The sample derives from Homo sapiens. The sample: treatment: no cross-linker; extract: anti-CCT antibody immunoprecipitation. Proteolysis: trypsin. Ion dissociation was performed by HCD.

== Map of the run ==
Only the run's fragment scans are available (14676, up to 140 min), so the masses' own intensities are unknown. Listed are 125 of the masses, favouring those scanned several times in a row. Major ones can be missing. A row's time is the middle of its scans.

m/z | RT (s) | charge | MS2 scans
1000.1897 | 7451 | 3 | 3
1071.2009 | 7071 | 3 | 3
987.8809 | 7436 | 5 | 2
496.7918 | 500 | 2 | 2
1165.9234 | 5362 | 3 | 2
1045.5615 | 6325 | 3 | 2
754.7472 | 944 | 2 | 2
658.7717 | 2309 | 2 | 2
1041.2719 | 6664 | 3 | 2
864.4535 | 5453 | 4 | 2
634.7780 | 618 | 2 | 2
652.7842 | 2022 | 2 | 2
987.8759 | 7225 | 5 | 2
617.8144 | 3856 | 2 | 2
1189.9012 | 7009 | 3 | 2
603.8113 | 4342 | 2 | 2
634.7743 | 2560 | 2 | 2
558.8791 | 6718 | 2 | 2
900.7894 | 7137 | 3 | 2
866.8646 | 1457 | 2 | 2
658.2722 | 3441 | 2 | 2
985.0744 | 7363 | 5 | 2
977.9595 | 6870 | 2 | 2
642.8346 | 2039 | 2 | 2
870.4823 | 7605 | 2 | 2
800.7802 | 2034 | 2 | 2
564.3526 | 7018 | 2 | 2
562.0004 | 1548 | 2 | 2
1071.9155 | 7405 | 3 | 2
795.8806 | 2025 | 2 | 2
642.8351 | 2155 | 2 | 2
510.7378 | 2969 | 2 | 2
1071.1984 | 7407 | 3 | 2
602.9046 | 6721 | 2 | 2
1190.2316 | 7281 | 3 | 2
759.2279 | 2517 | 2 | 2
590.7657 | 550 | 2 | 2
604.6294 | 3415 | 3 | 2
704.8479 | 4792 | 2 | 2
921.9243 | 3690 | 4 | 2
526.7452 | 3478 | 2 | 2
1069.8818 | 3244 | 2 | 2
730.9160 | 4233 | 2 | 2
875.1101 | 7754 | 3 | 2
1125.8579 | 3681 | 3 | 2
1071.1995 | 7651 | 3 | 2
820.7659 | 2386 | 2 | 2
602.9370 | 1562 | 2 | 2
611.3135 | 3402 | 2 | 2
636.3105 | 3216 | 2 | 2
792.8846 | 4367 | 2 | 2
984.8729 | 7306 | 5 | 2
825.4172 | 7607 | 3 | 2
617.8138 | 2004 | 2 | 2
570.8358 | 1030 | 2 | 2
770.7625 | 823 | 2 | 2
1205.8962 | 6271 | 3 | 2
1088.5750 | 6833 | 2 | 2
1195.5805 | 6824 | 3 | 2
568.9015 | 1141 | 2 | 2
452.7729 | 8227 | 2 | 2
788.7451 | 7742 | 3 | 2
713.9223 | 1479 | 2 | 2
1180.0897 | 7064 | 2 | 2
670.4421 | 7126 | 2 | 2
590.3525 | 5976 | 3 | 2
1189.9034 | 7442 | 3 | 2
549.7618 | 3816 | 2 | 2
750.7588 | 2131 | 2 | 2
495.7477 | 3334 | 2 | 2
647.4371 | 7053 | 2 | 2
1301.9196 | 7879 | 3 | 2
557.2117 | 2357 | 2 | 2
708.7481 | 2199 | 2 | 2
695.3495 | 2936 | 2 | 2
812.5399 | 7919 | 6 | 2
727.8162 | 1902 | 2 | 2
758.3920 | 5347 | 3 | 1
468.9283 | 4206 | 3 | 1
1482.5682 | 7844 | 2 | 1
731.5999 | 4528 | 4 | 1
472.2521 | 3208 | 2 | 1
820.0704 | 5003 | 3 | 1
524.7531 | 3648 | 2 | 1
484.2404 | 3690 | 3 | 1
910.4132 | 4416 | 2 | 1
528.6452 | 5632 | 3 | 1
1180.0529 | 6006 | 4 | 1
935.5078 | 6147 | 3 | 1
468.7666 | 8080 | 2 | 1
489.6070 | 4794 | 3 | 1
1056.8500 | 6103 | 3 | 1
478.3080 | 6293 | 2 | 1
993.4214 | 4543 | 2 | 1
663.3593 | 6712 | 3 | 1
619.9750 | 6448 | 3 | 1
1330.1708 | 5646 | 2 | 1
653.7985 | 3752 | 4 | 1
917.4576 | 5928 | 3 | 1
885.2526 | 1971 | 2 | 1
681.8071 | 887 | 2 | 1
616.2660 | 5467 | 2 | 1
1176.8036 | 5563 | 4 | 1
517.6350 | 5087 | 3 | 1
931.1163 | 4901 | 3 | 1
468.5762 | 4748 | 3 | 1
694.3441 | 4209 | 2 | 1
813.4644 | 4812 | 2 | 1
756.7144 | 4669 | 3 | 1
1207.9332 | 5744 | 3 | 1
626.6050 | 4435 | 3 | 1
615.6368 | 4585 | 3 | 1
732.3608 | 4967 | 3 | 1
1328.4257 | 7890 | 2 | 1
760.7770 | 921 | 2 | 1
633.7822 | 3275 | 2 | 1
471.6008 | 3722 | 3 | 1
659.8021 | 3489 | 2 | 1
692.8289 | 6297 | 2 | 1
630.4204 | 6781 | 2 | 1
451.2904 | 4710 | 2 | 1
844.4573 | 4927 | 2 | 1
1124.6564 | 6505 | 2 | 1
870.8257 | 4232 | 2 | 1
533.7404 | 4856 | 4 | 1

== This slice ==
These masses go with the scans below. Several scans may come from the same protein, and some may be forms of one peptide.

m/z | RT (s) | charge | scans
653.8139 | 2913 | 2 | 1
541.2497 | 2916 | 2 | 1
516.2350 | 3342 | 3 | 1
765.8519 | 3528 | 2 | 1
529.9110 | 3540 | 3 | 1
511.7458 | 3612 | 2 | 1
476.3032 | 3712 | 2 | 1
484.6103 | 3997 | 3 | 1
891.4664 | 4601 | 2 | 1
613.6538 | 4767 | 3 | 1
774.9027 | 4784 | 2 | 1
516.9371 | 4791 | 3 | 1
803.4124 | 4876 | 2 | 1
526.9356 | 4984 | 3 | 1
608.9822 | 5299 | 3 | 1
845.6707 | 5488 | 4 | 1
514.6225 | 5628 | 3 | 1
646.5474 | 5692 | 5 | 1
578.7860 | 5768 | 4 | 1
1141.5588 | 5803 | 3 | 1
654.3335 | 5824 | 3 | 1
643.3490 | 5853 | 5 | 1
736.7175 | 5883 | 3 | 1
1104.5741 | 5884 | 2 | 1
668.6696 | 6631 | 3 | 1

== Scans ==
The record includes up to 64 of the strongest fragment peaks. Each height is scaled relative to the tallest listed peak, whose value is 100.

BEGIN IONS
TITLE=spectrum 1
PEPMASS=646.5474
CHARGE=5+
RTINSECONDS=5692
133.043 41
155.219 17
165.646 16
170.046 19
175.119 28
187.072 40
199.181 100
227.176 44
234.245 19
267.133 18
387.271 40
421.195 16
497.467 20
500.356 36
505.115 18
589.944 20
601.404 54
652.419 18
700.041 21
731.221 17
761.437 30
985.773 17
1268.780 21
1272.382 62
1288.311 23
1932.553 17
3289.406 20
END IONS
What it could be: {"LIEEVM[Oxidation]IGEDKLIHFSGVALGEAC[Carbamidomethyl]TIVLR": 0.90}
Assignments:
| m/z | ion |
|---|---|
| 175.119 | y1 |
| 387.271 | y3 |
| 500.356 | y4 |
| 601.404 | y5 |
| 761.437 | y6 |
| 227.176 | b2 |
| 700.041 | b19+++ |
| 199.181 | a2 |
| 187.072 | internal GE |
| 133.043 | immonium C(cam) |

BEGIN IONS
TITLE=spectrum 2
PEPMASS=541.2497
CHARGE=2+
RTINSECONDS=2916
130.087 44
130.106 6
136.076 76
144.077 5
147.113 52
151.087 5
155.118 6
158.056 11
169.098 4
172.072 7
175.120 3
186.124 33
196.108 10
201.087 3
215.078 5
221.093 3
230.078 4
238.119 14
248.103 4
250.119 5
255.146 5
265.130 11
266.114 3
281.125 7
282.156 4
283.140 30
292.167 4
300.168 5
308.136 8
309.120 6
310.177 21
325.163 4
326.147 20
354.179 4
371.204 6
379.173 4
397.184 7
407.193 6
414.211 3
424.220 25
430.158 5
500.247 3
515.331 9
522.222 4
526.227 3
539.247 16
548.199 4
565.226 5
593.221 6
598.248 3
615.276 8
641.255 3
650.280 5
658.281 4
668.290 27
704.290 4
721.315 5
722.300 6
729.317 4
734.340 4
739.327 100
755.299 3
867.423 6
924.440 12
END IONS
What it could be: {"[Carbamyl]-NGKAEDNYK": 0.90}
Assignments:
| m/z | ion |
|---|---|
| 147.113 | y1 |
| 310.177 | y2 |
| 424.220 | y3 |
| 539.247 | y4 |
| 668.290 | y5 |
| 739.327 | y6 |
| 867.423 | y7 |
| 924.440 | y8 |
| 158.056 | b1 |
| 215.078 | b2 |
| 414.211 | b4 |
| 658.281 | b6 |
| 130.087 | y1-NH3 |
| 292.167 | y2-H2O |
| 407.193 | y3-NH3 |
| 522.222 | y4-NH3 |
| 650.280 | y5-H2O |
| 721.315 | y6-H2O |
| 722.300 | y6-NH3 |
| 325.163 | b3-H2O |
| 326.147 | b3-NH3 |
| 397.184 | b4-NH3 |
| 526.227 | b5-NH3 |
| 641.255 | b6-NH3 |
| 755.299 | b7-NH3 |
| 186.124 | internal GK |
| 201.087 | internal AE |
| 230.078 | internal DN |
| 430.158 | internal AEDN |
| 136.076 | immonium Y |

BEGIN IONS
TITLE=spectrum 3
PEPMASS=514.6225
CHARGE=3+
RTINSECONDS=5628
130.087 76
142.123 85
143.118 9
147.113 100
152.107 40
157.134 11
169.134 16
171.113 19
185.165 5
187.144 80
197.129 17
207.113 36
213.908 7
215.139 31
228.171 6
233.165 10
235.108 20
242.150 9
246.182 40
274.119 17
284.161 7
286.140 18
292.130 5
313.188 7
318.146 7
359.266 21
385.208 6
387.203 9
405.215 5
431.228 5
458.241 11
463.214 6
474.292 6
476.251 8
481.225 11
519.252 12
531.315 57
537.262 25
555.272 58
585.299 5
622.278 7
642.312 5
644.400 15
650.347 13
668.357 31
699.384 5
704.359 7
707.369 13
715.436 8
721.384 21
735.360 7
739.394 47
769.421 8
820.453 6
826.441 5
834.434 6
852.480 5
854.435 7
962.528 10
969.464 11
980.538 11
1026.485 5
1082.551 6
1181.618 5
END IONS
What it could be: {"LTSFIGAIAIGDLVK and an aluminium ion in place of three protons (+23.958 Da), position not fixed by the fragments": 0.90}
Assignments:
| m/z | ion |
|---|---|
| 147.113 | y1 |
| 246.182 | y2 |
| 359.266 | y3 |
| 555.272 | y5 |
| 668.357 | y6 |
| 739.394 | y7 |
| 852.480 | y8 |
| 980.538 | y10 |
| 215.139 | b2 |
| 130.087 | y1-NH3 |
| 228.171 | y2-H2O |
| 481.225 | y4-NH3 |
| 537.262 | y5-H2O |
| 650.347 | y6-H2O |
| 721.384 | y7-H2O |
| 962.528 | y10-H2O |
| 197.129 | b2-H2O |
| 284.161 | b3-H2O |
| 431.228 | b4-H2O |
| 187.144 | a2 |
| 143.118 | internal IG-CO |
| 171.113 | internal IG |
| 207.113 | internal SF-CO |
| 235.108 | internal SF |
| 242.150 | internal IGA |
| 313.188 | internal GAIA |
| 405.215 | internal SFIG |

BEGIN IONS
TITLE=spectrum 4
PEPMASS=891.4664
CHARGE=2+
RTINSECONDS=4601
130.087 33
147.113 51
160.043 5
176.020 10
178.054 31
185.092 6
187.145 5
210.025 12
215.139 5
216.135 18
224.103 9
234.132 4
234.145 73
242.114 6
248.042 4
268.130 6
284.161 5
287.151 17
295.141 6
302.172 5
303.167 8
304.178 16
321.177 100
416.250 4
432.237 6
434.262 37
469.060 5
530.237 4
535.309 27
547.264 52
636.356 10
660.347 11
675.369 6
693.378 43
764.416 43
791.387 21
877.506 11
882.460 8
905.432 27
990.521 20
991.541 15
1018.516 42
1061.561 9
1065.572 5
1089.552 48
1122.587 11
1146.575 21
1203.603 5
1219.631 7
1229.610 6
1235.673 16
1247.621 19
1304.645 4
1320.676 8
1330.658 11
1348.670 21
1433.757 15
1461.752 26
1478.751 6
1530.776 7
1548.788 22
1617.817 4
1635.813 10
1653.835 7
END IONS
What it could be: {"FRQDLMNIAGTTLSSK": 0.99}
Assignments:
| m/z | ion |
|---|---|
| 147.113 | y1 |
| 234.145 | y2 |
| 321.177 | y3 |
| 434.262 | y4 |
| 535.309 | y5 |
| 636.356 | y6 |
| 693.378 | y7 |
| 764.416 | y8 |
| 877.506 | y9 |
| 991.541 | y10 |
| 1122.587 | y11 |
| 1235.673 | y12 |
| 1478.751 | y14 |
| 304.178 | b2 |
| 432.237 | b3 |
| 547.264 | b4 |
| 660.347 | b5 |
| 791.387 | b6 |
| 905.432 | b7 |
| 1018.516 | b8 |
| 1089.552 | b9 |
| 1146.575 | b10 |
| 1247.621 | b11 |
| 1348.670 | b12 |
| 1461.752 | b13 |
| 1548.788 | b14 |
| 1635.813 | b15 |
| 130.087 | y1-NH3 |
| 216.135 | y2-H2O |
| 303.167 | y3-H2O |
| 416.250 | y4-H2O |
| 675.369 | y7-H2O |
| 287.151 | b2-NH3 |
| 530.237 | b4-NH3 |
| 1229.610 | b11-H2O |
| 1330.658 | b12-H2O |
| 1530.776 | b14-H2O |
| 1617.817 | b15-H2O |
| 990.521 | a8 |
| 1061.561 | a9 |
| 1219.631 | a11 |
| 1320.676 | a12 |
| 1433.757 | a13 |
| 882.460 | parent-H2O++ |
| 187.145 | internal TL-CO |
| 215.139 | internal TL |
| 284.161 | internal TLS-H2O |
| 302.172 | internal TLS |

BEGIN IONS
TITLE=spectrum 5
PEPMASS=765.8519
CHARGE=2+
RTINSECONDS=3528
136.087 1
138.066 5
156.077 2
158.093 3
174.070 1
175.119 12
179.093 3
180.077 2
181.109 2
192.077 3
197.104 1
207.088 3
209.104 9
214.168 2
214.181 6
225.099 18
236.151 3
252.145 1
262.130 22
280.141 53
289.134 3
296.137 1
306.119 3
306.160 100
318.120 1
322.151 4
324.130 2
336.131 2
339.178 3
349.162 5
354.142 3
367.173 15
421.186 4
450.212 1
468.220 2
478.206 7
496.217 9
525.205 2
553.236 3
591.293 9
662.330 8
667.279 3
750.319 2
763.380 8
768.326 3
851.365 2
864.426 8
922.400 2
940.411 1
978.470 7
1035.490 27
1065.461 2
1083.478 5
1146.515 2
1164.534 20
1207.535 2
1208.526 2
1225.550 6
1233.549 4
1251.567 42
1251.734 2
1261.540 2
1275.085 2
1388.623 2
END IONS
What it could be: {"AAHSEGNTTAGLDMR": 0.99}
Assignments:
| m/z | ion |
|---|---|
| 175.119 | y1 |
| 306.160 | y2 |
| 421.186 | y3 |
| 591.293 | y5 |
| 662.330 | y6 |
| 763.380 | y7 |
| 864.426 | y8 |
| 978.470 | y9 |
| 1035.490 | y10 |
| 1164.534 | y11 |
| 1251.567 | y12 |
| 1388.623 | y13 |
| 280.141 | b3 |
| 367.173 | b4 |
| 496.217 | b5 |
| 553.236 | b6 |
| 667.279 | b7 |
| 768.326 | b8 |
| 940.411 | b10 |
| 1225.550 | b13 |
| 158.093 | y1-NH3 |
| 289.134 | y2-NH3 |
| 1146.515 | y11-H2O |
| 1233.549 | y12-H2O |
| 262.130 | b3-H2O |
| 349.162 | b4-H2O |
| 478.206 | b5-H2O |
| 750.319 | b8-H2O |
| 851.365 | b9-H2O |
| 922.400 | b10-H2O |
| 1207.535 | b13-H2O |
| 1208.526 | b13-NH3 |
| 252.145 | a3 |
| 339.178 | a4 |
| 468.220 | a5 |
| 181.109 | internal AH-CO |
| 197.104 | internal HS-CO |
| 207.088 | internal HS-H2O |
| 209.104 | internal AH |
| 225.099 | internal HS |
| 296.137 | internal AHS |
| 336.131 | internal HSE-H2O |
| 354.142 | internal HSE |

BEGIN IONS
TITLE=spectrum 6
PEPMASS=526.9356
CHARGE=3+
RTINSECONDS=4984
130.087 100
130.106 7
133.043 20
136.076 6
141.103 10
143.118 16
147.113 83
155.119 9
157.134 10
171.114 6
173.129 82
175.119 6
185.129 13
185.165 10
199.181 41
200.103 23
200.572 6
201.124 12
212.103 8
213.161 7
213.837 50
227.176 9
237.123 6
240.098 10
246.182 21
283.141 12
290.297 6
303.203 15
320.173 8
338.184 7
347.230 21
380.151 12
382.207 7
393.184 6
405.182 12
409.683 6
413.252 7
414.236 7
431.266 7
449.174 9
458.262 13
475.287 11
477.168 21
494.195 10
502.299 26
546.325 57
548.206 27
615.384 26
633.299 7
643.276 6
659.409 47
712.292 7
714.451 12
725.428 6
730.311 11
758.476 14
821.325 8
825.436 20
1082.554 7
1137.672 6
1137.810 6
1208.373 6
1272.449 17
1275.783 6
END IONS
What it could be: {"SLHDALC[Carbamidomethyl]VLAQTVK, carrying an aluminium ion in place of three protons (+23.958 Da) at an undetermined site": 0.90}
Assignments:
| m/z | ion |
|---|---|
| 147.113 | y1 |
| 246.182 | y2 |
| 347.230 | y3 |
| 475.287 | y4 |
| 546.325 | y5 |
| 659.409 | y6 |
| 758.476 | y7 |
| 201.124 | b2 |
| 338.184 | b3 |
| 477.168 | b4 |
| 548.206 | b5 |
| 821.325 | b7 |
| 130.087 | y1-NH3 |
| 458.262 | y4-NH3 |
| 320.173 | b3-H2O |
| 643.276 | b6-H2O |
| 173.129 | a2 |
| 449.174 | a4 |
| 157.134 | internal AL-CO |
| 185.129 | internal AL |
| 185.165 | internal VL-CO |
| 200.103 | internal AQ |
| 213.161 | internal VL |
| 414.236 | internal LAQT |
| 133.043 | immonium C(cam) |

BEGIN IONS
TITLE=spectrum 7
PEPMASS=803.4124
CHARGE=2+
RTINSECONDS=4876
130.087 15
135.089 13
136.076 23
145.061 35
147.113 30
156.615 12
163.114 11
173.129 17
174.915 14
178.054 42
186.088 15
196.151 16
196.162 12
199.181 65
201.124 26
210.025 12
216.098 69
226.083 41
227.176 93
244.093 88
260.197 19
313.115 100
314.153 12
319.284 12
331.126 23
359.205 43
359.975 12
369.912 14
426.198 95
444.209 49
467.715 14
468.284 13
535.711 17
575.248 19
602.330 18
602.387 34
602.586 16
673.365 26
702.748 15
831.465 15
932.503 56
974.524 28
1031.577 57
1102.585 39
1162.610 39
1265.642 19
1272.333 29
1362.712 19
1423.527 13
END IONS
What it could be: {"[Carbamidomethyl]-DASLMVTNDGATILK": 0.70, "something unlisted": 0.30}
Assignments:
| m/z | ion |
|---|---|
| 147.113 | y1 |
| 260.197 | y2 |
| 602.387 | y6 |
| 359.205 | y7++ |
| 831.465 | y8 |
| 932.503 | y9 |
| 1031.577 | y10 |
| 1162.610 | y11 |
| 1362.712 | y13 |
| 244.093 | b2 |
| 331.126 | b3 |
| 444.209 | b4 |
| 575.248 | b5 |
| 130.087 | y1-NH3 |
| 673.365 | y13-NH3++ |
| 226.083 | b2-H2O |
| 313.115 | b3-H2O |
| 426.198 | b4-H2O |
| 145.061 | a1 |
| 216.098 | a2 |
| 173.129 | internal SL-CO |
| 199.181 | internal IL-CO |
| 201.124 | internal SL |
| 227.176 | internal IL |

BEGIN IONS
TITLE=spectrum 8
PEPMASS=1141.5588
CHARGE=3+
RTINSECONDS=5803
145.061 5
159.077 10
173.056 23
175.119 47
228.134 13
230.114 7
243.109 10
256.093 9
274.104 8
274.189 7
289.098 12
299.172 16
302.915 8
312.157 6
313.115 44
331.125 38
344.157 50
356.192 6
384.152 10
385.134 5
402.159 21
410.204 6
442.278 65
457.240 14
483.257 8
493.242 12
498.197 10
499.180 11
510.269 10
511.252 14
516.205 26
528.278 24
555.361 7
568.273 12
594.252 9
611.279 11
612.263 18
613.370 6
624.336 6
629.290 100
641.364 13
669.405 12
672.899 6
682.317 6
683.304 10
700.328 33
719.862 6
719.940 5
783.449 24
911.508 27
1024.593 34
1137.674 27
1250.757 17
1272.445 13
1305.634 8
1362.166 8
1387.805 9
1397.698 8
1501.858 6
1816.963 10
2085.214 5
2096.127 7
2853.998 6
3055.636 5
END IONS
What it could be: {"[Carbamyl]-ETGANLAIC[Carbamidomethyl]QWGFDDEANHLLLQNNLPAVR": 0.90}
Assignments:
| m/z | ion |
|---|---|
| 175.119 | y1 |
| 274.189 | y2 |
| 442.278 | y4 |
| 555.361 | y5 |
| 669.405 | y6 |
| 783.449 | y7 |
| 911.508 | y8 |
| 1024.593 | y9 |
| 1137.674 | y10 |
| 1250.757 | y11 |
| 1387.805 | y12 |
| 1501.858 | y13 |
| 1816.963 | y16 |
| 1305.634 | y22++ |
| 1362.166 | y23++ |
| 1397.698 | y24++ |
| 173.056 | b1 |
| 274.104 | b2 |
| 331.125 | b3 |
| 402.159 | b4 |
| 516.205 | b5 |
| 629.290 | b6 |
| 700.328 | b7 |
| 256.093 | b2-H2O |
| 313.115 | b3-H2O |
| 384.152 | b4-H2O |
| 498.197 | b5-H2O |
| 499.180 | b5-NH3 |
| 611.279 | b6-H2O |
| 612.263 | b6-NH3 |
| 682.317 | b7-H2O |
| 683.304 | b7-NH3 |
| 145.061 | a1 |
| 159.077 | internal TG |
| 228.134 | internal NL |
| 230.114 | internal TGA |
| 243.109 | internal QN |
| 289.098 | internal C[Carbamidomethyl]Q |
| 299.172 | internal ANL |
| 344.157 | internal TGAN |
| 356.192 | internal LQN |

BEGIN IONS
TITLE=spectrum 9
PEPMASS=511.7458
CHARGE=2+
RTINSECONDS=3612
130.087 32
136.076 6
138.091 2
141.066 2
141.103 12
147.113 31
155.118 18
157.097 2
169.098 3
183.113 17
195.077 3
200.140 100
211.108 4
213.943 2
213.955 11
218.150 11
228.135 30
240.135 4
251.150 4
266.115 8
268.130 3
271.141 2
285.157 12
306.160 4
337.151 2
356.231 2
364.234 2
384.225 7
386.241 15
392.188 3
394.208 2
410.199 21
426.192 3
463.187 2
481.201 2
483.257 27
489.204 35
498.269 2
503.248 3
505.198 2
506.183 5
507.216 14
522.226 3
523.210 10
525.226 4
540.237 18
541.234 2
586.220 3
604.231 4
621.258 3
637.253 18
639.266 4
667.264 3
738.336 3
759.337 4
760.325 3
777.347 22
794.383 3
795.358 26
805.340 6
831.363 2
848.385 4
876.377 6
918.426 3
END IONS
What it could be: {"NIGVDNPAAK plus an aluminium ion in place of three protons (+23.958 Da), site not determined": 0.90}
Assignments:
| m/z | ion |
|---|---|
| 147.113 | y1 |
| 218.150 | y2 |
| 386.241 | y4 |
| 639.266 | y6 |
| 738.336 | y7 |
| 795.358 | y8 |
| 228.135 | b2 |
| 285.157 | b3 |
| 384.225 | b4 |
| 523.210 | b5 |
| 637.253 | b6 |
| 805.340 | b8 |
| 876.377 | b9 |
| 130.087 | y1-NH3 |
| 483.257 | y5-NH3 |
| 621.258 | y6-H2O |
| 777.347 | y8-H2O |
| 211.108 | b2-NH3 |
| 268.130 | b3-NH3 |
| 505.198 | b5-H2O |
| 506.183 | b5-NH3 |
| 200.140 | a2 |
| 356.231 | a4 |
| 848.385 | a9 |
| 141.103 | internal PA-CO |
| 157.097 | internal GV |
| 169.098 | internal PA |
| 240.135 | internal PAA |

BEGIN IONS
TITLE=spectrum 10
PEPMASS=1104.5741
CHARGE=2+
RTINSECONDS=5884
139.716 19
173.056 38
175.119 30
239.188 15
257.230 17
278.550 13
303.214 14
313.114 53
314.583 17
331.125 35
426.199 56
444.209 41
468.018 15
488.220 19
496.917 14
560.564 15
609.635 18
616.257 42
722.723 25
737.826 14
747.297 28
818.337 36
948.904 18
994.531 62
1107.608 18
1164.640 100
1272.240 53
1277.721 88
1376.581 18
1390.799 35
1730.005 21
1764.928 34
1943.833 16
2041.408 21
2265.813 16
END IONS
What it could be: {"[Carbamyl]-EGTIGDMAILGITESFQVKR": 0.90}
Assignments:
| m/z | ion |
|---|---|
| 175.119 | y1 |
| 303.214 | y2 |
| 994.531 | y8 |
| 1107.608 | y9 |
| 1164.640 | y10 |
| 1277.721 | y11 |
| 1390.799 | y12 |
| 1764.928 | y16 |
| 173.056 | b1 |
| 331.125 | b3 |
| 444.209 | b4 |
| 616.257 | b6 |
| 747.297 | b7 |
| 818.337 | b8 |
| 313.114 | b3-H2O |
| 426.199 | b4-H2O |

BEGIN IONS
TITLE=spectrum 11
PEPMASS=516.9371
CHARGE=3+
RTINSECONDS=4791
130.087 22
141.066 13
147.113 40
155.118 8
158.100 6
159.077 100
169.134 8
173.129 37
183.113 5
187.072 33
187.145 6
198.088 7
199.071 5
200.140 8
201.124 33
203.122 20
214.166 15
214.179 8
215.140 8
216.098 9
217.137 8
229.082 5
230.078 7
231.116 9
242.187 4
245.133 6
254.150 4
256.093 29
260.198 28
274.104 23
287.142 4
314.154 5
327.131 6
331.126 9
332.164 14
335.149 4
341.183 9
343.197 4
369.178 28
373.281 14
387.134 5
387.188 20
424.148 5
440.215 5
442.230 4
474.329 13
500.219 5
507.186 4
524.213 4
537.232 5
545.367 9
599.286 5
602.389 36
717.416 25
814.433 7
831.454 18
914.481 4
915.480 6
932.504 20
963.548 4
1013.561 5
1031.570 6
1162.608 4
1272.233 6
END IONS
What it could be: {"DASLMVTNDGATILK": 0.99}
Assignments:
| m/z | ion |
|---|---|
| 147.113 | y1 |
| 260.198 | y2 |
| 373.281 | y3 |
| 187.145 | y3++ |
| 474.329 | y4 |
| 545.367 | y5 |
| 602.389 | y6 |
| 717.416 | y7 |
| 831.454 | y8 |
| 932.504 | y9 |
| 1031.570 | y10 |
| 1162.608 | y11 |
| 187.072 | b2 |
| 274.104 | b3 |
| 387.188 | b4 |
| 130.087 | y1-NH3 |
| 242.187 | y2-H2O |
| 814.433 | y8-NH3 |
| 915.480 | y9-NH3 |
| 1013.561 | y10-H2O |
| 256.093 | b3-H2O |
| 369.178 | b4-H2O |
| 500.219 | b5-H2O |
| 599.286 | b6-H2O |
| 159.077 | a2 |
| 173.129 | internal SL-CO |
| 183.113 | internal SL-H2O |
| 198.088 | internal TN-H2O |
| 201.124 | internal SL |
| 203.122 | internal MV-CO |
| 215.140 | internal TI |
| 216.098 | internal TN |
| 217.137 | internal LM-CO |
| 230.078 | internal ND |
| 231.116 | internal MV |
| 245.133 | internal LM |
| 314.154 | internal SLM-H2O |
| 331.126 | internal TND |
| 332.164 | internal SLM |
| 343.197 | internal GATI |

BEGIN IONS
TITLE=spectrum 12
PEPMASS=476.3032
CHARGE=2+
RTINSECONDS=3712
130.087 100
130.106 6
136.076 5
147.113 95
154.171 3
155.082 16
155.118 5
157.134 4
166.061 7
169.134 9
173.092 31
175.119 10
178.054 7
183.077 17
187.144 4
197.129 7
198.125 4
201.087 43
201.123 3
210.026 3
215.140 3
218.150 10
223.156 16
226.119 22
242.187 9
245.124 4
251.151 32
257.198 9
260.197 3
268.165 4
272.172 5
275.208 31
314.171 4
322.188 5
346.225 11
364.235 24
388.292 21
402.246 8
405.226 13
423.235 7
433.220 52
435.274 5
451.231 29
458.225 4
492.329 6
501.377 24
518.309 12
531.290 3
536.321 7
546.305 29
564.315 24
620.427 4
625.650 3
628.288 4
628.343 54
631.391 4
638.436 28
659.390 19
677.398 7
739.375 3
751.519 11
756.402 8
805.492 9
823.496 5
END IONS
What it could be: {"EAIHIIKK": 0.99}
Assignments:
| m/z | ion |
|---|---|
| 147.113 | y1 |
| 275.208 | y2 |
| 388.292 | y3 |
| 501.377 | y4 |
| 638.436 | y5 |
| 751.519 | y6 |
| 201.087 | b2 |
| 314.171 | b3 |
| 451.231 | b4 |
| 226.119 | b4++ |
| 564.315 | b5 |
| 677.398 | b6 |
| 805.492 | b7 |
| 130.087 | y1-NH3 |
| 257.198 | y2-H2O |
| 183.077 | b2-H2O |
| 433.220 | b4-H2O |
| 546.305 | b5-H2O |
| 659.390 | b6-H2O |
| 173.092 | a2 |
| 423.235 | a4 |
| 536.321 | a5 |
| 223.156 | internal IH-CO |
| 242.187 | internal IK |
| 251.151 | internal IH |
| 322.188 | internal AIH |
| 364.235 | internal IHI |
| 435.274 | internal AIHI |
| 492.329 | internal HIIK |

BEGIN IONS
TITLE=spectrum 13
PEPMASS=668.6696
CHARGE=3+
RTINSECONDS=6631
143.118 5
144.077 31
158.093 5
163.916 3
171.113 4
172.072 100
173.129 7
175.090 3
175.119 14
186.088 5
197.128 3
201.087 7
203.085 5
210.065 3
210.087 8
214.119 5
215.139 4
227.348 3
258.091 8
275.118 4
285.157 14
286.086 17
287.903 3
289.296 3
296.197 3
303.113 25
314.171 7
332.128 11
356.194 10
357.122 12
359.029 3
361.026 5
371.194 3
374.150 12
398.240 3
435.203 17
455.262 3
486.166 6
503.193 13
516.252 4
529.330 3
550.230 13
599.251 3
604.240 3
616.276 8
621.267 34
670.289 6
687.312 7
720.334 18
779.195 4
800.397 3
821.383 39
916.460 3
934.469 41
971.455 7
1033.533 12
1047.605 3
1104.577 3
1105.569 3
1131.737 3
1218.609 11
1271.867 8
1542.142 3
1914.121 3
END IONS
What it could be: {"[Carbamyl]-QMAEIAVNAVLTVADMER": 0.90}
Assignments:
| m/z | ion |
|---|---|
| 175.119 | y1 |
| 435.203 | y3 |
| 550.230 | y4 |
| 621.267 | y5 |
| 720.334 | y6 |
| 821.383 | y7 |
| 934.469 | y8 |
| 1033.533 | y9 |
| 1104.577 | y10 |
| 1218.609 | y11 |
| 172.072 | b1 |
| 303.113 | b2 |
| 374.150 | b3 |
| 503.193 | b4 |
| 616.276 | b5 |
| 687.312 | b6 |
| 971.455 | b9 |
| 158.093 | y1-NH3 |
| 604.240 | y5-NH3 |
| 916.460 | y8-H2O |
| 286.086 | b2-NH3 |
| 357.122 | b3-NH3 |
| 486.166 | b4-NH3 |
| 599.251 | b5-NH3 |
| 670.289 | b6-NH3 |
| 144.077 | a1 |
| 275.118 | a2 |
| 143.118 | internal AV-CO |
| 171.113 | internal AV |
| 175.090 | internal MA-CO |
| 186.088 | internal NA |
| 197.128 | internal LT-H2O |
| 201.087 | internal AE |
| 203.085 | internal MA |
| 214.119 | internal VN |
| 215.139 | internal LT |
| 285.157 | internal AVN |
| 314.171 | internal AEI |
| 332.128 | internal MAE |
| 356.194 | internal AVNA |
| 398.240 | internal IAVN |

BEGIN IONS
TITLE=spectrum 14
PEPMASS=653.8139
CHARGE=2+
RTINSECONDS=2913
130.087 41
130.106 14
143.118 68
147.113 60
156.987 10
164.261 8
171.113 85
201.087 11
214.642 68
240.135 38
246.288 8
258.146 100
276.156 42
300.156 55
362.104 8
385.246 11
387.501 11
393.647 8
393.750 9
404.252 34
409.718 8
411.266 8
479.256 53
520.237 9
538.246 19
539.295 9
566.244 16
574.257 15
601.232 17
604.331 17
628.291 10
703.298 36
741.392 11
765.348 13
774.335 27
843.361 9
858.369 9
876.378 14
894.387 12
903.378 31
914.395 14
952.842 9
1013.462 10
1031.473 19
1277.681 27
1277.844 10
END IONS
What it could be: {"VAEIEHAEKEK with an aluminium ion in place of three protons (+23.958 Da); the site is not settled": 0.90}
Assignments:
| m/z | ion |
|---|---|
| 147.113 | y1 |
| 276.156 | y2 |
| 404.252 | y3 |
| 604.331 | y5 |
| 741.392 | y6 |
| 894.387 | y7 |
| 171.113 | b2 |
| 300.156 | b3 |
| 566.244 | b5 |
| 703.298 | b6 |
| 774.335 | b7 |
| 903.378 | b8 |
| 1031.473 | b9 |
| 130.087 | y1-NH3 |
| 258.146 | y2-H2O |
| 876.378 | y7-H2O |
| 1013.462 | b9-H2O |
| 143.118 | a2 |
| 538.246 | a5 |
| 201.087 | internal AE |
| 362.104 | internal E[Cation:Al]HA |

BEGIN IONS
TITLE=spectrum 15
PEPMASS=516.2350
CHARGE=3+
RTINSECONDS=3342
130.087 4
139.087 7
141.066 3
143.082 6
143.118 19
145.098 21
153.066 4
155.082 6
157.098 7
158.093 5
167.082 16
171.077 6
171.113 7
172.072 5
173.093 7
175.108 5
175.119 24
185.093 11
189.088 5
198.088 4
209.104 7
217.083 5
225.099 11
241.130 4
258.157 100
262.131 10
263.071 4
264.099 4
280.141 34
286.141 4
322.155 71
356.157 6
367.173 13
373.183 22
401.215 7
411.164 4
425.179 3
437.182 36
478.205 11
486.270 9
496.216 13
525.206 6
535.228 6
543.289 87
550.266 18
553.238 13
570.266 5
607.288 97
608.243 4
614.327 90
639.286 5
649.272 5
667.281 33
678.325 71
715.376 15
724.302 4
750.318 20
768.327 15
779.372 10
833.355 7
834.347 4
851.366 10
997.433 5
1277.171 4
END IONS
Compared with scan 5, this peptide measures about 15.99 Da heavier. The peaks in common include that scan's b3, b4, b5, b6, b7, b8 and y1. Shifted by that mass: that scan's y2 to 322.155, y3 to 437.182, y5 to 607.288, y6 to 678.325, y7 to 779.372.
What it could be: {"AAHSEGNTTAGLDM[Oxidation]R": 0.99}
Assignments:
| m/z | ion |
|---|---|
| 175.119 | y1 |
| 322.155 | y2 |
| 437.182 | y3 |
| 550.266 | y4 |
| 607.288 | y5 |
| 678.325 | y6 |
| 779.372 | y7 |
| 143.082 | b2 |
| 280.141 | b3 |
| 367.173 | b4 |
| 496.216 | b5 |
| 553.238 | b6 |
| 667.281 | b7 |
| 768.327 | b8 |
| 997.433 | b11 |
| 158.093 | y1-NH3 |
| 258.157 | y2-CH4SO |
| 153.066 | y2-NH3++ |
| 373.183 | y3-CH4SO |
| 486.270 | y4-CH4SO |
| 543.289 | y5-CH4SO |
| 614.327 | y6-CH4SO |
| 715.376 | y7-CH4SO |
| 262.131 | b3-H2O |
| 478.205 | b5-H2O |
| 535.228 | b6-H2O |
| 649.272 | b7-H2O |
| 750.318 | b8-H2O |
| 851.366 | b9-H2O |
| 639.286 | a7 |
| 143.118 | internal GL-CO |
| 145.098 | internal TA-CO |
| 155.082 | internal TA-H2O |
| 171.113 | internal GL |
| 172.072 | internal GN |
| 173.093 | internal TA |
| 189.088 | internal SE-CO |
| 209.104 | internal AH |
| 217.083 | internal SE |
| 225.099 | internal HS |
| 263.071 | internal DM[Oxidation] |
| 286.141 | internal GLD |
| 411.164 | internal HSEG |
| 425.179 | internal AHSE |

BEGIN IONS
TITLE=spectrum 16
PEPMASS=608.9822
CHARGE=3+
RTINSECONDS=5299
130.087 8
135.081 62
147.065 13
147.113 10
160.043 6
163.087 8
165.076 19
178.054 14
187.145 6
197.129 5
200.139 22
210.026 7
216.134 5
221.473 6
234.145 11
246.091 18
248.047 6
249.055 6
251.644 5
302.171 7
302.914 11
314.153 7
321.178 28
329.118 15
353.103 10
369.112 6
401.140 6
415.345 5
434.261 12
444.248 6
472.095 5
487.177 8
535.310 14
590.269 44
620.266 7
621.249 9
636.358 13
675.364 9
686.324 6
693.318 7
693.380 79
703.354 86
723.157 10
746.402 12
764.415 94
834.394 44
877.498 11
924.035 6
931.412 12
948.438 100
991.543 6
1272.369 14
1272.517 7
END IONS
Against scan 4, this peptide measures about 43.01 Da heavier. Shared peaks include that scan's y3, y4, y5, y6, y7, y8, y9 and y10. Shifted by that mass: scan 4's b4 to 590.269, b5 to 703.354, b6 to 834.394, b7 to 948.438.
What it could be: {"[Carbamyl]-FRQDLMNIAGTTLSSK": 0.85, "something unlisted": 0.15}
Assignments:
| m/z | ion |
|---|---|
| 147.113 | y1 |
| 234.145 | y2 |
| 321.178 | y3 |
| 434.261 | y4 |
| 535.310 | y5 |
| 636.358 | y6 |
| 693.380 | y7 |
| 764.415 | y8 |
| 877.498 | y9 |
| 991.543 | y10 |
| 590.269 | b4 |
| 703.354 | b5 |
| 834.394 | b6 |
| 948.438 | b7 |
| 130.087 | y1-NH3 |
| 216.134 | y2-H2O |
| 675.364 | y7-H2O |
| 746.402 | y8-H2O |
| 686.324 | b5-NH3 |
| 931.412 | b7-NH3 |
| 163.087 | a1 |
| 246.091 | internal MN |
| 302.171 | internal TLS |

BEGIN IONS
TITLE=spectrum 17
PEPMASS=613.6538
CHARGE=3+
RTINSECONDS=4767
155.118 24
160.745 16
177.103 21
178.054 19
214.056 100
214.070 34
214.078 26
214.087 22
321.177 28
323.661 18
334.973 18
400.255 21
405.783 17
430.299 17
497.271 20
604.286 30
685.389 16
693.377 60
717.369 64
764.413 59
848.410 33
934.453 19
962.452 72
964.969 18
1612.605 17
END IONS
What it could be: {"[Carbamidomethyl]-FRQDLMNIAGTTLSSK": 0.35, "something unlisted": 0.65}
Assignments:
| m/z | ion |
|---|---|
| 321.177 | y3 |
| 693.377 | y7 |
| 764.413 | y8 |
| 604.286 | b4 |
| 717.369 | b5 |
| 848.410 | b6 |
| 962.452 | b7 |
| 177.103 | a1 |
| 934.453 | a7 |

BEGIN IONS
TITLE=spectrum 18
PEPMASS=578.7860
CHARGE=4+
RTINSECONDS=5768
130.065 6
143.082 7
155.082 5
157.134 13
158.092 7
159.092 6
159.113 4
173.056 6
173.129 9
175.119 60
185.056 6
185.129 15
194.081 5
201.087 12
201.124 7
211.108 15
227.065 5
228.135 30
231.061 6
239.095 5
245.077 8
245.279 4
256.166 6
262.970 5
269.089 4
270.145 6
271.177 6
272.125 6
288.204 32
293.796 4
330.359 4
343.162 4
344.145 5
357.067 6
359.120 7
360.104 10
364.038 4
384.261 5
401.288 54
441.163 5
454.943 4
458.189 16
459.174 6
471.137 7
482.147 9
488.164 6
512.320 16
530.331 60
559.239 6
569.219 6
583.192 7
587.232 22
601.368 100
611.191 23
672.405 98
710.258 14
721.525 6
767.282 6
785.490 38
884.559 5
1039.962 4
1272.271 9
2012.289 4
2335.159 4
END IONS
What it could be: {"VQDDEVGDGTTSVTVLAAELLR plus an aluminium ion in place of three protons (+23.958 Da), site not determined": 0.90}
Assignments:
| m/z | ion |
|---|---|
| 175.119 | y1 |
| 288.204 | y2 |
| 401.288 | y3 |
| 530.331 | y4 |
| 601.368 | y5 |
| 672.405 | y6 |
| 785.490 | y7 |
| 884.559 | y8 |
| 228.135 | b2 |
| 343.162 | b3 |
| 458.189 | b4 |
| 611.191 | b5 |
| 710.258 | b6 |
| 767.282 | b7 |
| 158.092 | y1-NH3 |
| 271.177 | y2-NH3 |
| 384.261 | y3-NH3 |
| 512.320 | y4-H2O |
| 211.108 | b2-NH3 |
| 441.163 | b4-NH3 |
| 583.192 | a5 |
| 143.082 | internal AA |
| 157.134 | internal LA-CO |
| 173.056 | internal GD |
| 173.129 | internal VT-CO |
| 185.129 | internal LA |
| 201.087 | internal AE |
| 201.124 | internal VT |
| 231.061 | internal DD |
| 256.166 | internal LAA |
| 272.125 | internal VGD |
| 359.120 | internal QDD |

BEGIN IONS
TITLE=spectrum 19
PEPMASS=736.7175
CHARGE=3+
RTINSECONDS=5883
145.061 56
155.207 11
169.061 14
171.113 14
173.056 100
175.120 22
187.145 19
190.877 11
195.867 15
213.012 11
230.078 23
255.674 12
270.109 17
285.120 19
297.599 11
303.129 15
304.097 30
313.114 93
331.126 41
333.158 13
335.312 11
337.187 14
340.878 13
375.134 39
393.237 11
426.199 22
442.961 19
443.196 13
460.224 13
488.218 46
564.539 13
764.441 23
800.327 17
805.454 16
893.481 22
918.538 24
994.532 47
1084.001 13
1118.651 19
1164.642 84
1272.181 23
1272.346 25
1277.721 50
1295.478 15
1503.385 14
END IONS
What it could be: {"[Carbamyl]-EGTIGDMAILGITESFQVKR": 0.40, "something unlisted": 0.60}
Assignments:
| m/z | ion |
|---|---|
| 175.120 | y1 |
| 764.441 | y6 |
| 893.481 | y7 |
| 994.532 | y8 |
| 1164.642 | y10 |
| 1277.721 | y11 |
| 173.056 | b1 |
| 230.078 | b2 |
| 331.126 | b3 |
| 313.114 | b3-H2O |
| 426.199 | b4-H2O |
| 800.327 | b8-H2O |
| 145.061 | a1 |
| 303.129 | a3 |
| 171.113 | internal IG |
| 304.097 | internal GDM |
| 375.134 | internal GDMA |

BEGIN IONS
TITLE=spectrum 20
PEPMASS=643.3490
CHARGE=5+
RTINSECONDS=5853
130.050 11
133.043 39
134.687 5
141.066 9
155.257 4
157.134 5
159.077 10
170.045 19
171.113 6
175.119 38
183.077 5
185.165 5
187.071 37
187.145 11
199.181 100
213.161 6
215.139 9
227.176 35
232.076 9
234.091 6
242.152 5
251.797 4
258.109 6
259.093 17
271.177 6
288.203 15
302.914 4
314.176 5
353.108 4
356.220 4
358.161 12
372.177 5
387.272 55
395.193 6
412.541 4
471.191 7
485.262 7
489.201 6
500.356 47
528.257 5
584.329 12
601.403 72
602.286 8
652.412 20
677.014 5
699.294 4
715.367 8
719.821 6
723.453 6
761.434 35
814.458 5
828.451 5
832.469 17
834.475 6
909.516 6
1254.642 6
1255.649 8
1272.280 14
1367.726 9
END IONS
Relative to scan 1, this peptide measures about 15.99 Da lighter. The peaks in common include that scan's b2, y1, y3, y4, y5 and y6.
What it could be: {"LIEEVMIGEDKLIHFSGVALGEAC[Carbamidomethyl]TIVLR": 0.90}
Assignments:
| m/z | ion |
|---|---|
| 175.119 | y1 |
| 288.203 | y2 |
| 387.272 | y3 |
| 500.356 | y4 |
| 601.403 | y5 |
| 761.434 | y6 |
| 832.469 | y7 |
| 227.176 | b2 |
| 356.220 | b3 |
| 485.262 | b4 |
| 584.329 | b5 |
| 715.367 | b6 |
| 828.451 | b7 |
| 271.177 | y2-NH3 |
| 814.458 | y7-H2O |
| 199.181 | a2 |
| 159.077 | internal GE-CO |
| 171.113 | internal IG |
| 185.165 | internal IV-CO |
| 187.071 | internal GE |
| 187.145 | internal TI-CO |
| 213.161 | internal IV |
| 215.139 | internal TI |
| 232.076 | internal AC[Carbamidomethyl] |
| 242.152 | internal ALG |
| 258.109 | internal GEA |
| 259.093 | internal EE |
| 358.161 | internal EEV |
| 372.177 | internal IEE |
| 489.201 | internal EEVM |
| 133.043 | immonium C(cam) |

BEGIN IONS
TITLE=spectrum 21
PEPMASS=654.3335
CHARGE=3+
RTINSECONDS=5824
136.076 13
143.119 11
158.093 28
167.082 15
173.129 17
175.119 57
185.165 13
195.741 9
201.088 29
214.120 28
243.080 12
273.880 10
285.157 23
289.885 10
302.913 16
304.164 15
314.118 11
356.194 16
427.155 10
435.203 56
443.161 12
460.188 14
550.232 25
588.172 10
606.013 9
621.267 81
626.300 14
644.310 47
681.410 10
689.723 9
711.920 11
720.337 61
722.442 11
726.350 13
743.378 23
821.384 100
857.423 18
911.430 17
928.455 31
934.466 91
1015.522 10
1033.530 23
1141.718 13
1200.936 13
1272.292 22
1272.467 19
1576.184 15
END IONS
Against scan 13, the neutral mass is about 43.01 Da lighter. Shared peaks include that scan's y1, y3, y4, y5, y6, y7, y8 and y9. Shifted by that mass: scan 13's b4 to 460.188, b6 to 644.310, b9 to 928.455.
What it could be: {"QMAEIAVNAVLTVADMER": 0.99}
Assignments:
| m/z | ion |
|---|---|
| 175.119 | y1 |
| 304.164 | y2 |
| 435.203 | y3 |
| 550.232 | y4 |
| 621.267 | y5 |
| 720.337 | y6 |
| 821.384 | y7 |
| 934.466 | y8 |
| 1033.530 | y9 |
| 460.188 | b4 |
| 644.310 | b6 |
| 743.378 | b7 |
| 857.423 | b8 |
| 928.455 | b9 |
| 158.093 | y1-NH3 |
| 1015.522 | y9-H2O |
| 243.080 | b2-NH3 |
| 314.118 | b3-NH3 |
| 443.161 | b4-NH3 |
| 626.300 | b6-H2O |
| 726.350 | b7-NH3 |
| 911.430 | b9-NH3 |
| 201.088 | internal AE |
| 214.120 | internal VN |
| 285.157 | internal AVN |
| 356.194 | internal AVNA |

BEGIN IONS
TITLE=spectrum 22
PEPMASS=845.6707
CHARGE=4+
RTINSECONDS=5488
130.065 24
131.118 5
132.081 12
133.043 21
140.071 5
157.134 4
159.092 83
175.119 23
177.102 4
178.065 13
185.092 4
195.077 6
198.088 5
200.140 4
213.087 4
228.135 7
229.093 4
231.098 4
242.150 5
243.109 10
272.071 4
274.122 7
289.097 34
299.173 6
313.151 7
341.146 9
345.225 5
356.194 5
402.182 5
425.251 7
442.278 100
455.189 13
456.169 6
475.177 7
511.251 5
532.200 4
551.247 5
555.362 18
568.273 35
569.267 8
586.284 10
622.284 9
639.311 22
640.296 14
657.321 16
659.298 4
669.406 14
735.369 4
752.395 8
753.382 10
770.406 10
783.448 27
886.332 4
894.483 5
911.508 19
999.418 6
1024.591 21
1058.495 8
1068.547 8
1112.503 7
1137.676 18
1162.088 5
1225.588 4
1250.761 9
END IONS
Compared with scan 8, this peptide measures about 43.00 Da lighter. Shared peaks include scan 8's y4, y5, y6, y7, y8, y9, y10 and y11. Shifted by that mass: scan 8's b2 to 231.098, b6 to 586.284, b7 to 657.321.
What it could be: {"ETGANLAIC[Carbamidomethyl]QWGFDDEANHLLLQNNLPAVR": 0.99}
Assignments:
| m/z | ion |
|---|---|
| 175.119 | y1 |
| 345.225 | y3 |
| 442.278 | y4 |
| 555.362 | y5 |
| 669.406 | y6 |
| 783.448 | y7 |
| 911.508 | y8 |
| 1024.591 | y9 |
| 1137.676 | y10 |
| 1250.761 | y11 |
| 1068.547 | y19++ |
| 231.098 | b2 |
| 586.284 | b6 |
| 657.321 | b7 |
| 770.406 | b8 |
| 1058.495 | b10 |
| 425.251 | y4-NH3 |
| 894.483 | y8-NH3 |
| 213.087 | b2-H2O |
| 341.146 | b4-H2O |
| 455.189 | b5-H2O |
| 456.169 | b5-NH3 |
| 568.273 | b6-H2O |
| 639.311 | b7-H2O |
| 640.296 | b7-NH3 |
| 752.395 | b8-H2O |
| 753.382 | b8-NH3 |
| 200.140 | internal NL-CO |
| 228.135 | internal NL |
| 229.093 | internal NN |
| 242.150 | internal LQ |
| 243.109 | internal QN |
| 274.122 | internal IC[Carbamidomethyl] |
| 289.097 | internal C[Carbamidomethyl]Q |
| 299.173 | internal ANL |
| 356.194 | internal LQN |
| 402.182 | internal IC[Carbamidomethyl]Q |
| 475.177 | internal C[Carbamidomethyl]QW |
| 532.200 | internal C[Carbamidomethyl]QWG |
| 133.043 | immonium C(cam) |
| 159.092 | immonium W |

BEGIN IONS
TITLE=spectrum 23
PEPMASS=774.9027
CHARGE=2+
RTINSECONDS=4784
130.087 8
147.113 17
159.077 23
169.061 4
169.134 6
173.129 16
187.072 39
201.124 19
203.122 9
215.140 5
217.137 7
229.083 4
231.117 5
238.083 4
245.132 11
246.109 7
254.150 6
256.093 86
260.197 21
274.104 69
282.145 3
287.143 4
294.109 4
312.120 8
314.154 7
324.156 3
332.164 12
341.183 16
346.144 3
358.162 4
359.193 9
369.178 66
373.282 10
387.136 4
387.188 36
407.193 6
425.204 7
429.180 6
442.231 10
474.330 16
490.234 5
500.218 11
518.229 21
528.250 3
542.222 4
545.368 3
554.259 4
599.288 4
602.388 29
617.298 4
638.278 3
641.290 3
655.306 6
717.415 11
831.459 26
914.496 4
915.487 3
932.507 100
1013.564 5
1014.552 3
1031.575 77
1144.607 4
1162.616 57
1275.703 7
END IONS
Same neutral mass as scan 11, at another charge and at about the same time. Shared peaks include that scan's y4, y5, y6, y7, y8, y9, y10 and y11.
What it could be: {"DASLMVTNDGATILK": 0.99}
Assignments:
| m/z | ion |
|---|---|
| 147.113 | y1 |
| 260.197 | y2 |
| 373.282 | y3 |
| 474.330 | y4 |
| 545.368 | y5 |
| 602.388 | y6 |
| 717.415 | y7 |
| 831.459 | y8 |
| 932.507 | y9 |
| 1031.575 | y10 |
| 1162.616 | y11 |
| 1275.703 | y12 |
| 187.072 | b2 |
| 274.104 | b3 |
| 387.188 | b4 |
| 518.229 | b5 |
| 617.298 | b6 |
| 130.087 | y1-NH3 |
| 914.496 | y9-H2O |
| 915.487 | y9-NH3 |
| 1013.564 | y10-H2O |
| 1014.552 | y10-NH3 |
| 1144.607 | y11-H2O |
| 169.061 | b2-H2O |
| 256.093 | b3-H2O |
| 369.178 | b4-H2O |
| 500.218 | b5-H2O |
| 599.288 | b6-H2O |
| 159.077 | a2 |
| 246.109 | a3 |
| 359.193 | a4 |
| 490.234 | a5 |
| 173.129 | internal SL-CO |
| 201.124 | internal SL |
| 203.122 | internal MV-CO |
| 215.140 | internal TI |
| 217.137 | internal LM-CO |
| 231.117 | internal MV |
| 245.132 | internal LM |
| 314.154 | internal SLM-H2O |
| 332.164 | internal SLM |

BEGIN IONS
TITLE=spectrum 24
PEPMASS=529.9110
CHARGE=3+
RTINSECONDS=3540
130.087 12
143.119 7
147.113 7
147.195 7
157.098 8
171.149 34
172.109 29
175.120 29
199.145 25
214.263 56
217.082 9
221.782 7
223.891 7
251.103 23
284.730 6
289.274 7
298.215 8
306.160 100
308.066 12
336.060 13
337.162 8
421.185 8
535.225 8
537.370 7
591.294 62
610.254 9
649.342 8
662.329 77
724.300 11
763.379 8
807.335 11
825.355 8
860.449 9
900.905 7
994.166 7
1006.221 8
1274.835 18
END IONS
Relative to scan 5, the neutral mass is about 57.02 Da heavier. The peaks in common include that scan's y1, y2, y3, y5, y6 and y7. Moved by the same mass: that scan's b3 to 337.162, b6 to 610.254, b7 to 724.300, b8 to 825.355.
What it could be: {"[Carbamidomethyl]-AAHSEGNTTAGLDMR": 0.55, "AAH[Carbamidomethyl]SEGNTTAGLDMR": 0.15, "something unlisted": 0.30}
Assignments (first sequence):
| m/z | ion |
|---|---|
| 175.120 | y1 |
| 306.160 | y2 |
| 421.185 | y3 |
| 591.294 | y5 |
| 662.329 | y6 |
| 763.379 | y7 |
| 337.162 | b3 |
| 610.254 | b6 |
| 724.300 | b7 |
| 825.355 | b8 |
| 535.225 | b5-H2O |
| 807.335 | b8-H2O |
| 172.109 | a2 |
| 217.082 | internal SE |

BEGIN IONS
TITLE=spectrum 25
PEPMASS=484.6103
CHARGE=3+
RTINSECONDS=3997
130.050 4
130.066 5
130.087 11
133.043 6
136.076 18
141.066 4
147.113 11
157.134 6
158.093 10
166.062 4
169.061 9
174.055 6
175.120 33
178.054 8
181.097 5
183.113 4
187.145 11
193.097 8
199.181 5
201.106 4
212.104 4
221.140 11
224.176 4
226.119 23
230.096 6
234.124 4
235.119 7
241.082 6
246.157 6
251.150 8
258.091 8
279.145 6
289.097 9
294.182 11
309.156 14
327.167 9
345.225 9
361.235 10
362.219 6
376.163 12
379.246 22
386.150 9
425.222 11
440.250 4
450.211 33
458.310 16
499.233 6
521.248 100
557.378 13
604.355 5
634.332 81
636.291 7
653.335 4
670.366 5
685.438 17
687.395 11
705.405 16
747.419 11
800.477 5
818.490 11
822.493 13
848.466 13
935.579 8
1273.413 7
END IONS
What it could be: {"KIHPQTIIAGW[Dioxidation]R": 0.90}
Assignments:
| m/z | ion |
|---|---|
| 175.120 | y1 |
| 450.211 | y3 |
| 521.248 | y4 |
| 634.332 | y5 |
| 747.419 | y6 |
| 848.466 | y7 |
| 379.246 | b3 |
| 604.355 | b5 |
| 705.405 | b6 |
| 818.490 | b7 |
| 158.093 | y1-NH3 |
| 376.163 | y2-NH3 |
| 309.156 | y5-NH3++ |
| 224.176 | b2-H2O |
| 361.235 | b3-H2O |
| 362.219 | b3-NH3 |
| 687.395 | b6-H2O |
| 800.477 | b7-H2O |
| 226.119 | internal PQ |
| 235.119 | internal HP |
| 251.150 | internal IH |
| 327.167 | internal PQT |
| 440.250 | internal PQTI |

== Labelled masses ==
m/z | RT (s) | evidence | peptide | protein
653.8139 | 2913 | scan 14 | VAEIEHAEKEK plus an aluminium ion in place of three protons (+23.958 Da), site not determined | CCT2
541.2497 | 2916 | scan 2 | [Carbamyl]-NGKAEDNYK | -
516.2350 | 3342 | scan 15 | AAHSEGNTTAGLDM[Oxidation]R | CCT2
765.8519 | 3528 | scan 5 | AAHSEGNTTAGLDMR | CCT2
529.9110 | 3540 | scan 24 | [Carbamidomethyl]-AAHSEGNTTAGLDMR (uncertain) | CCT2, if the peptide is right
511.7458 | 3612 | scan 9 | NIGVDNPAAK, carrying an aluminium ion in place of three protons (+23.958 Da) at an undetermined site | CCT2
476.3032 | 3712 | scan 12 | EAIHIIKK | CCT2
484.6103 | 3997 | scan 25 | KIHPQTIIAGW[Dioxidation]R | CCT2
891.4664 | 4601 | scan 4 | FRQDLMNIAGTTLSSK | CCT2
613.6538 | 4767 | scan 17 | [Carbamidomethyl]-FRQDLMNIAGTTLSSK (only a guess) | CCT2, if the peptide is right
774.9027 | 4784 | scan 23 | DASLMVTNDGATILK | CCT2
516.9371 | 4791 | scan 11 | DASLMVTNDGATILK | CCT2
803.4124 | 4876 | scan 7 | [Carbamidomethyl]-DASLMVTNDGATILK (uncertain) | CCT2, if the peptide is right
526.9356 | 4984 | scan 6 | SLHDALC[Carbamidomethyl]VLAQTVK and an aluminium ion in place of three protons (+23.958 Da), position not fixed by the fragments | CCT2
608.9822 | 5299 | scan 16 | [Carbamyl]-FRQDLMNIAGTTLSSK | CCT2
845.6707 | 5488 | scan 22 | ETGANLAIC[Carbamidomethyl]QWGFDDEANHLLLQNNLPAVR | CCT5
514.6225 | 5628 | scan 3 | LTSFIGAIAIGDLVK + an aluminium ion in place of three protons (+23.958 Da) (site open) | CCT2
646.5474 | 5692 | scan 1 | LIEEVM[Oxidation]IGEDKLIHFSGVALGEAC[Carbamidomethyl]TIVLR | CCT2
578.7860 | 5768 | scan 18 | VQDDEVGDGTTSVTVLAAELLR, carrying an aluminium ion in place of three protons (+23.958 Da) at an undetermined site | CCT2
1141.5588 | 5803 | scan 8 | [Carbamyl]-ETGANLAIC[Carbamidomethyl]QWGFDDEANHLLLQNNLPAVR | CCT5
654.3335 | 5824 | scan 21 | QMAEIAVNAVLTVADMER | CCT5
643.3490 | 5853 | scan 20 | LIEEVMIGEDKLIHFSGVALGEAC[Carbamidomethyl]TIVLR | CCT2
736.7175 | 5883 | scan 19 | [Carbamyl]-EGTIGDMAILGITESFQVKR (only a guess) | CCT2, if the peptide is right
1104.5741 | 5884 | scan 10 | [Carbamyl]-EGTIGDMAILGITESFQVKR | CCT2
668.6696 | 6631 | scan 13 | [Carbamyl]-QMAEIAVNAVLTVADMER | CCT5

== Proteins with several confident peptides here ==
- Scans 1, 3, 4, 5, 6, 9, 10, 11, 12, 14, 15, 16, 18, 20, 23 and 25: 12 peptides of T-complex protein 1 subunit beta (CCT2, P78371). These scans cover residues 26-40, 58-82, 90-111, 120-131, 155-170, 197-204, 264-274, 348-376, 389-402 and 467-501 of its 535 residues. Scans 7, 17, 19 and 24 may belong here too.
- Scans 8, 13, 21 and 22: 2 peptides of T-complex protein 1 subunit epsilon (CCT5, P48643). These scans cover residues 184-201 and 294-323 of its 541 residues.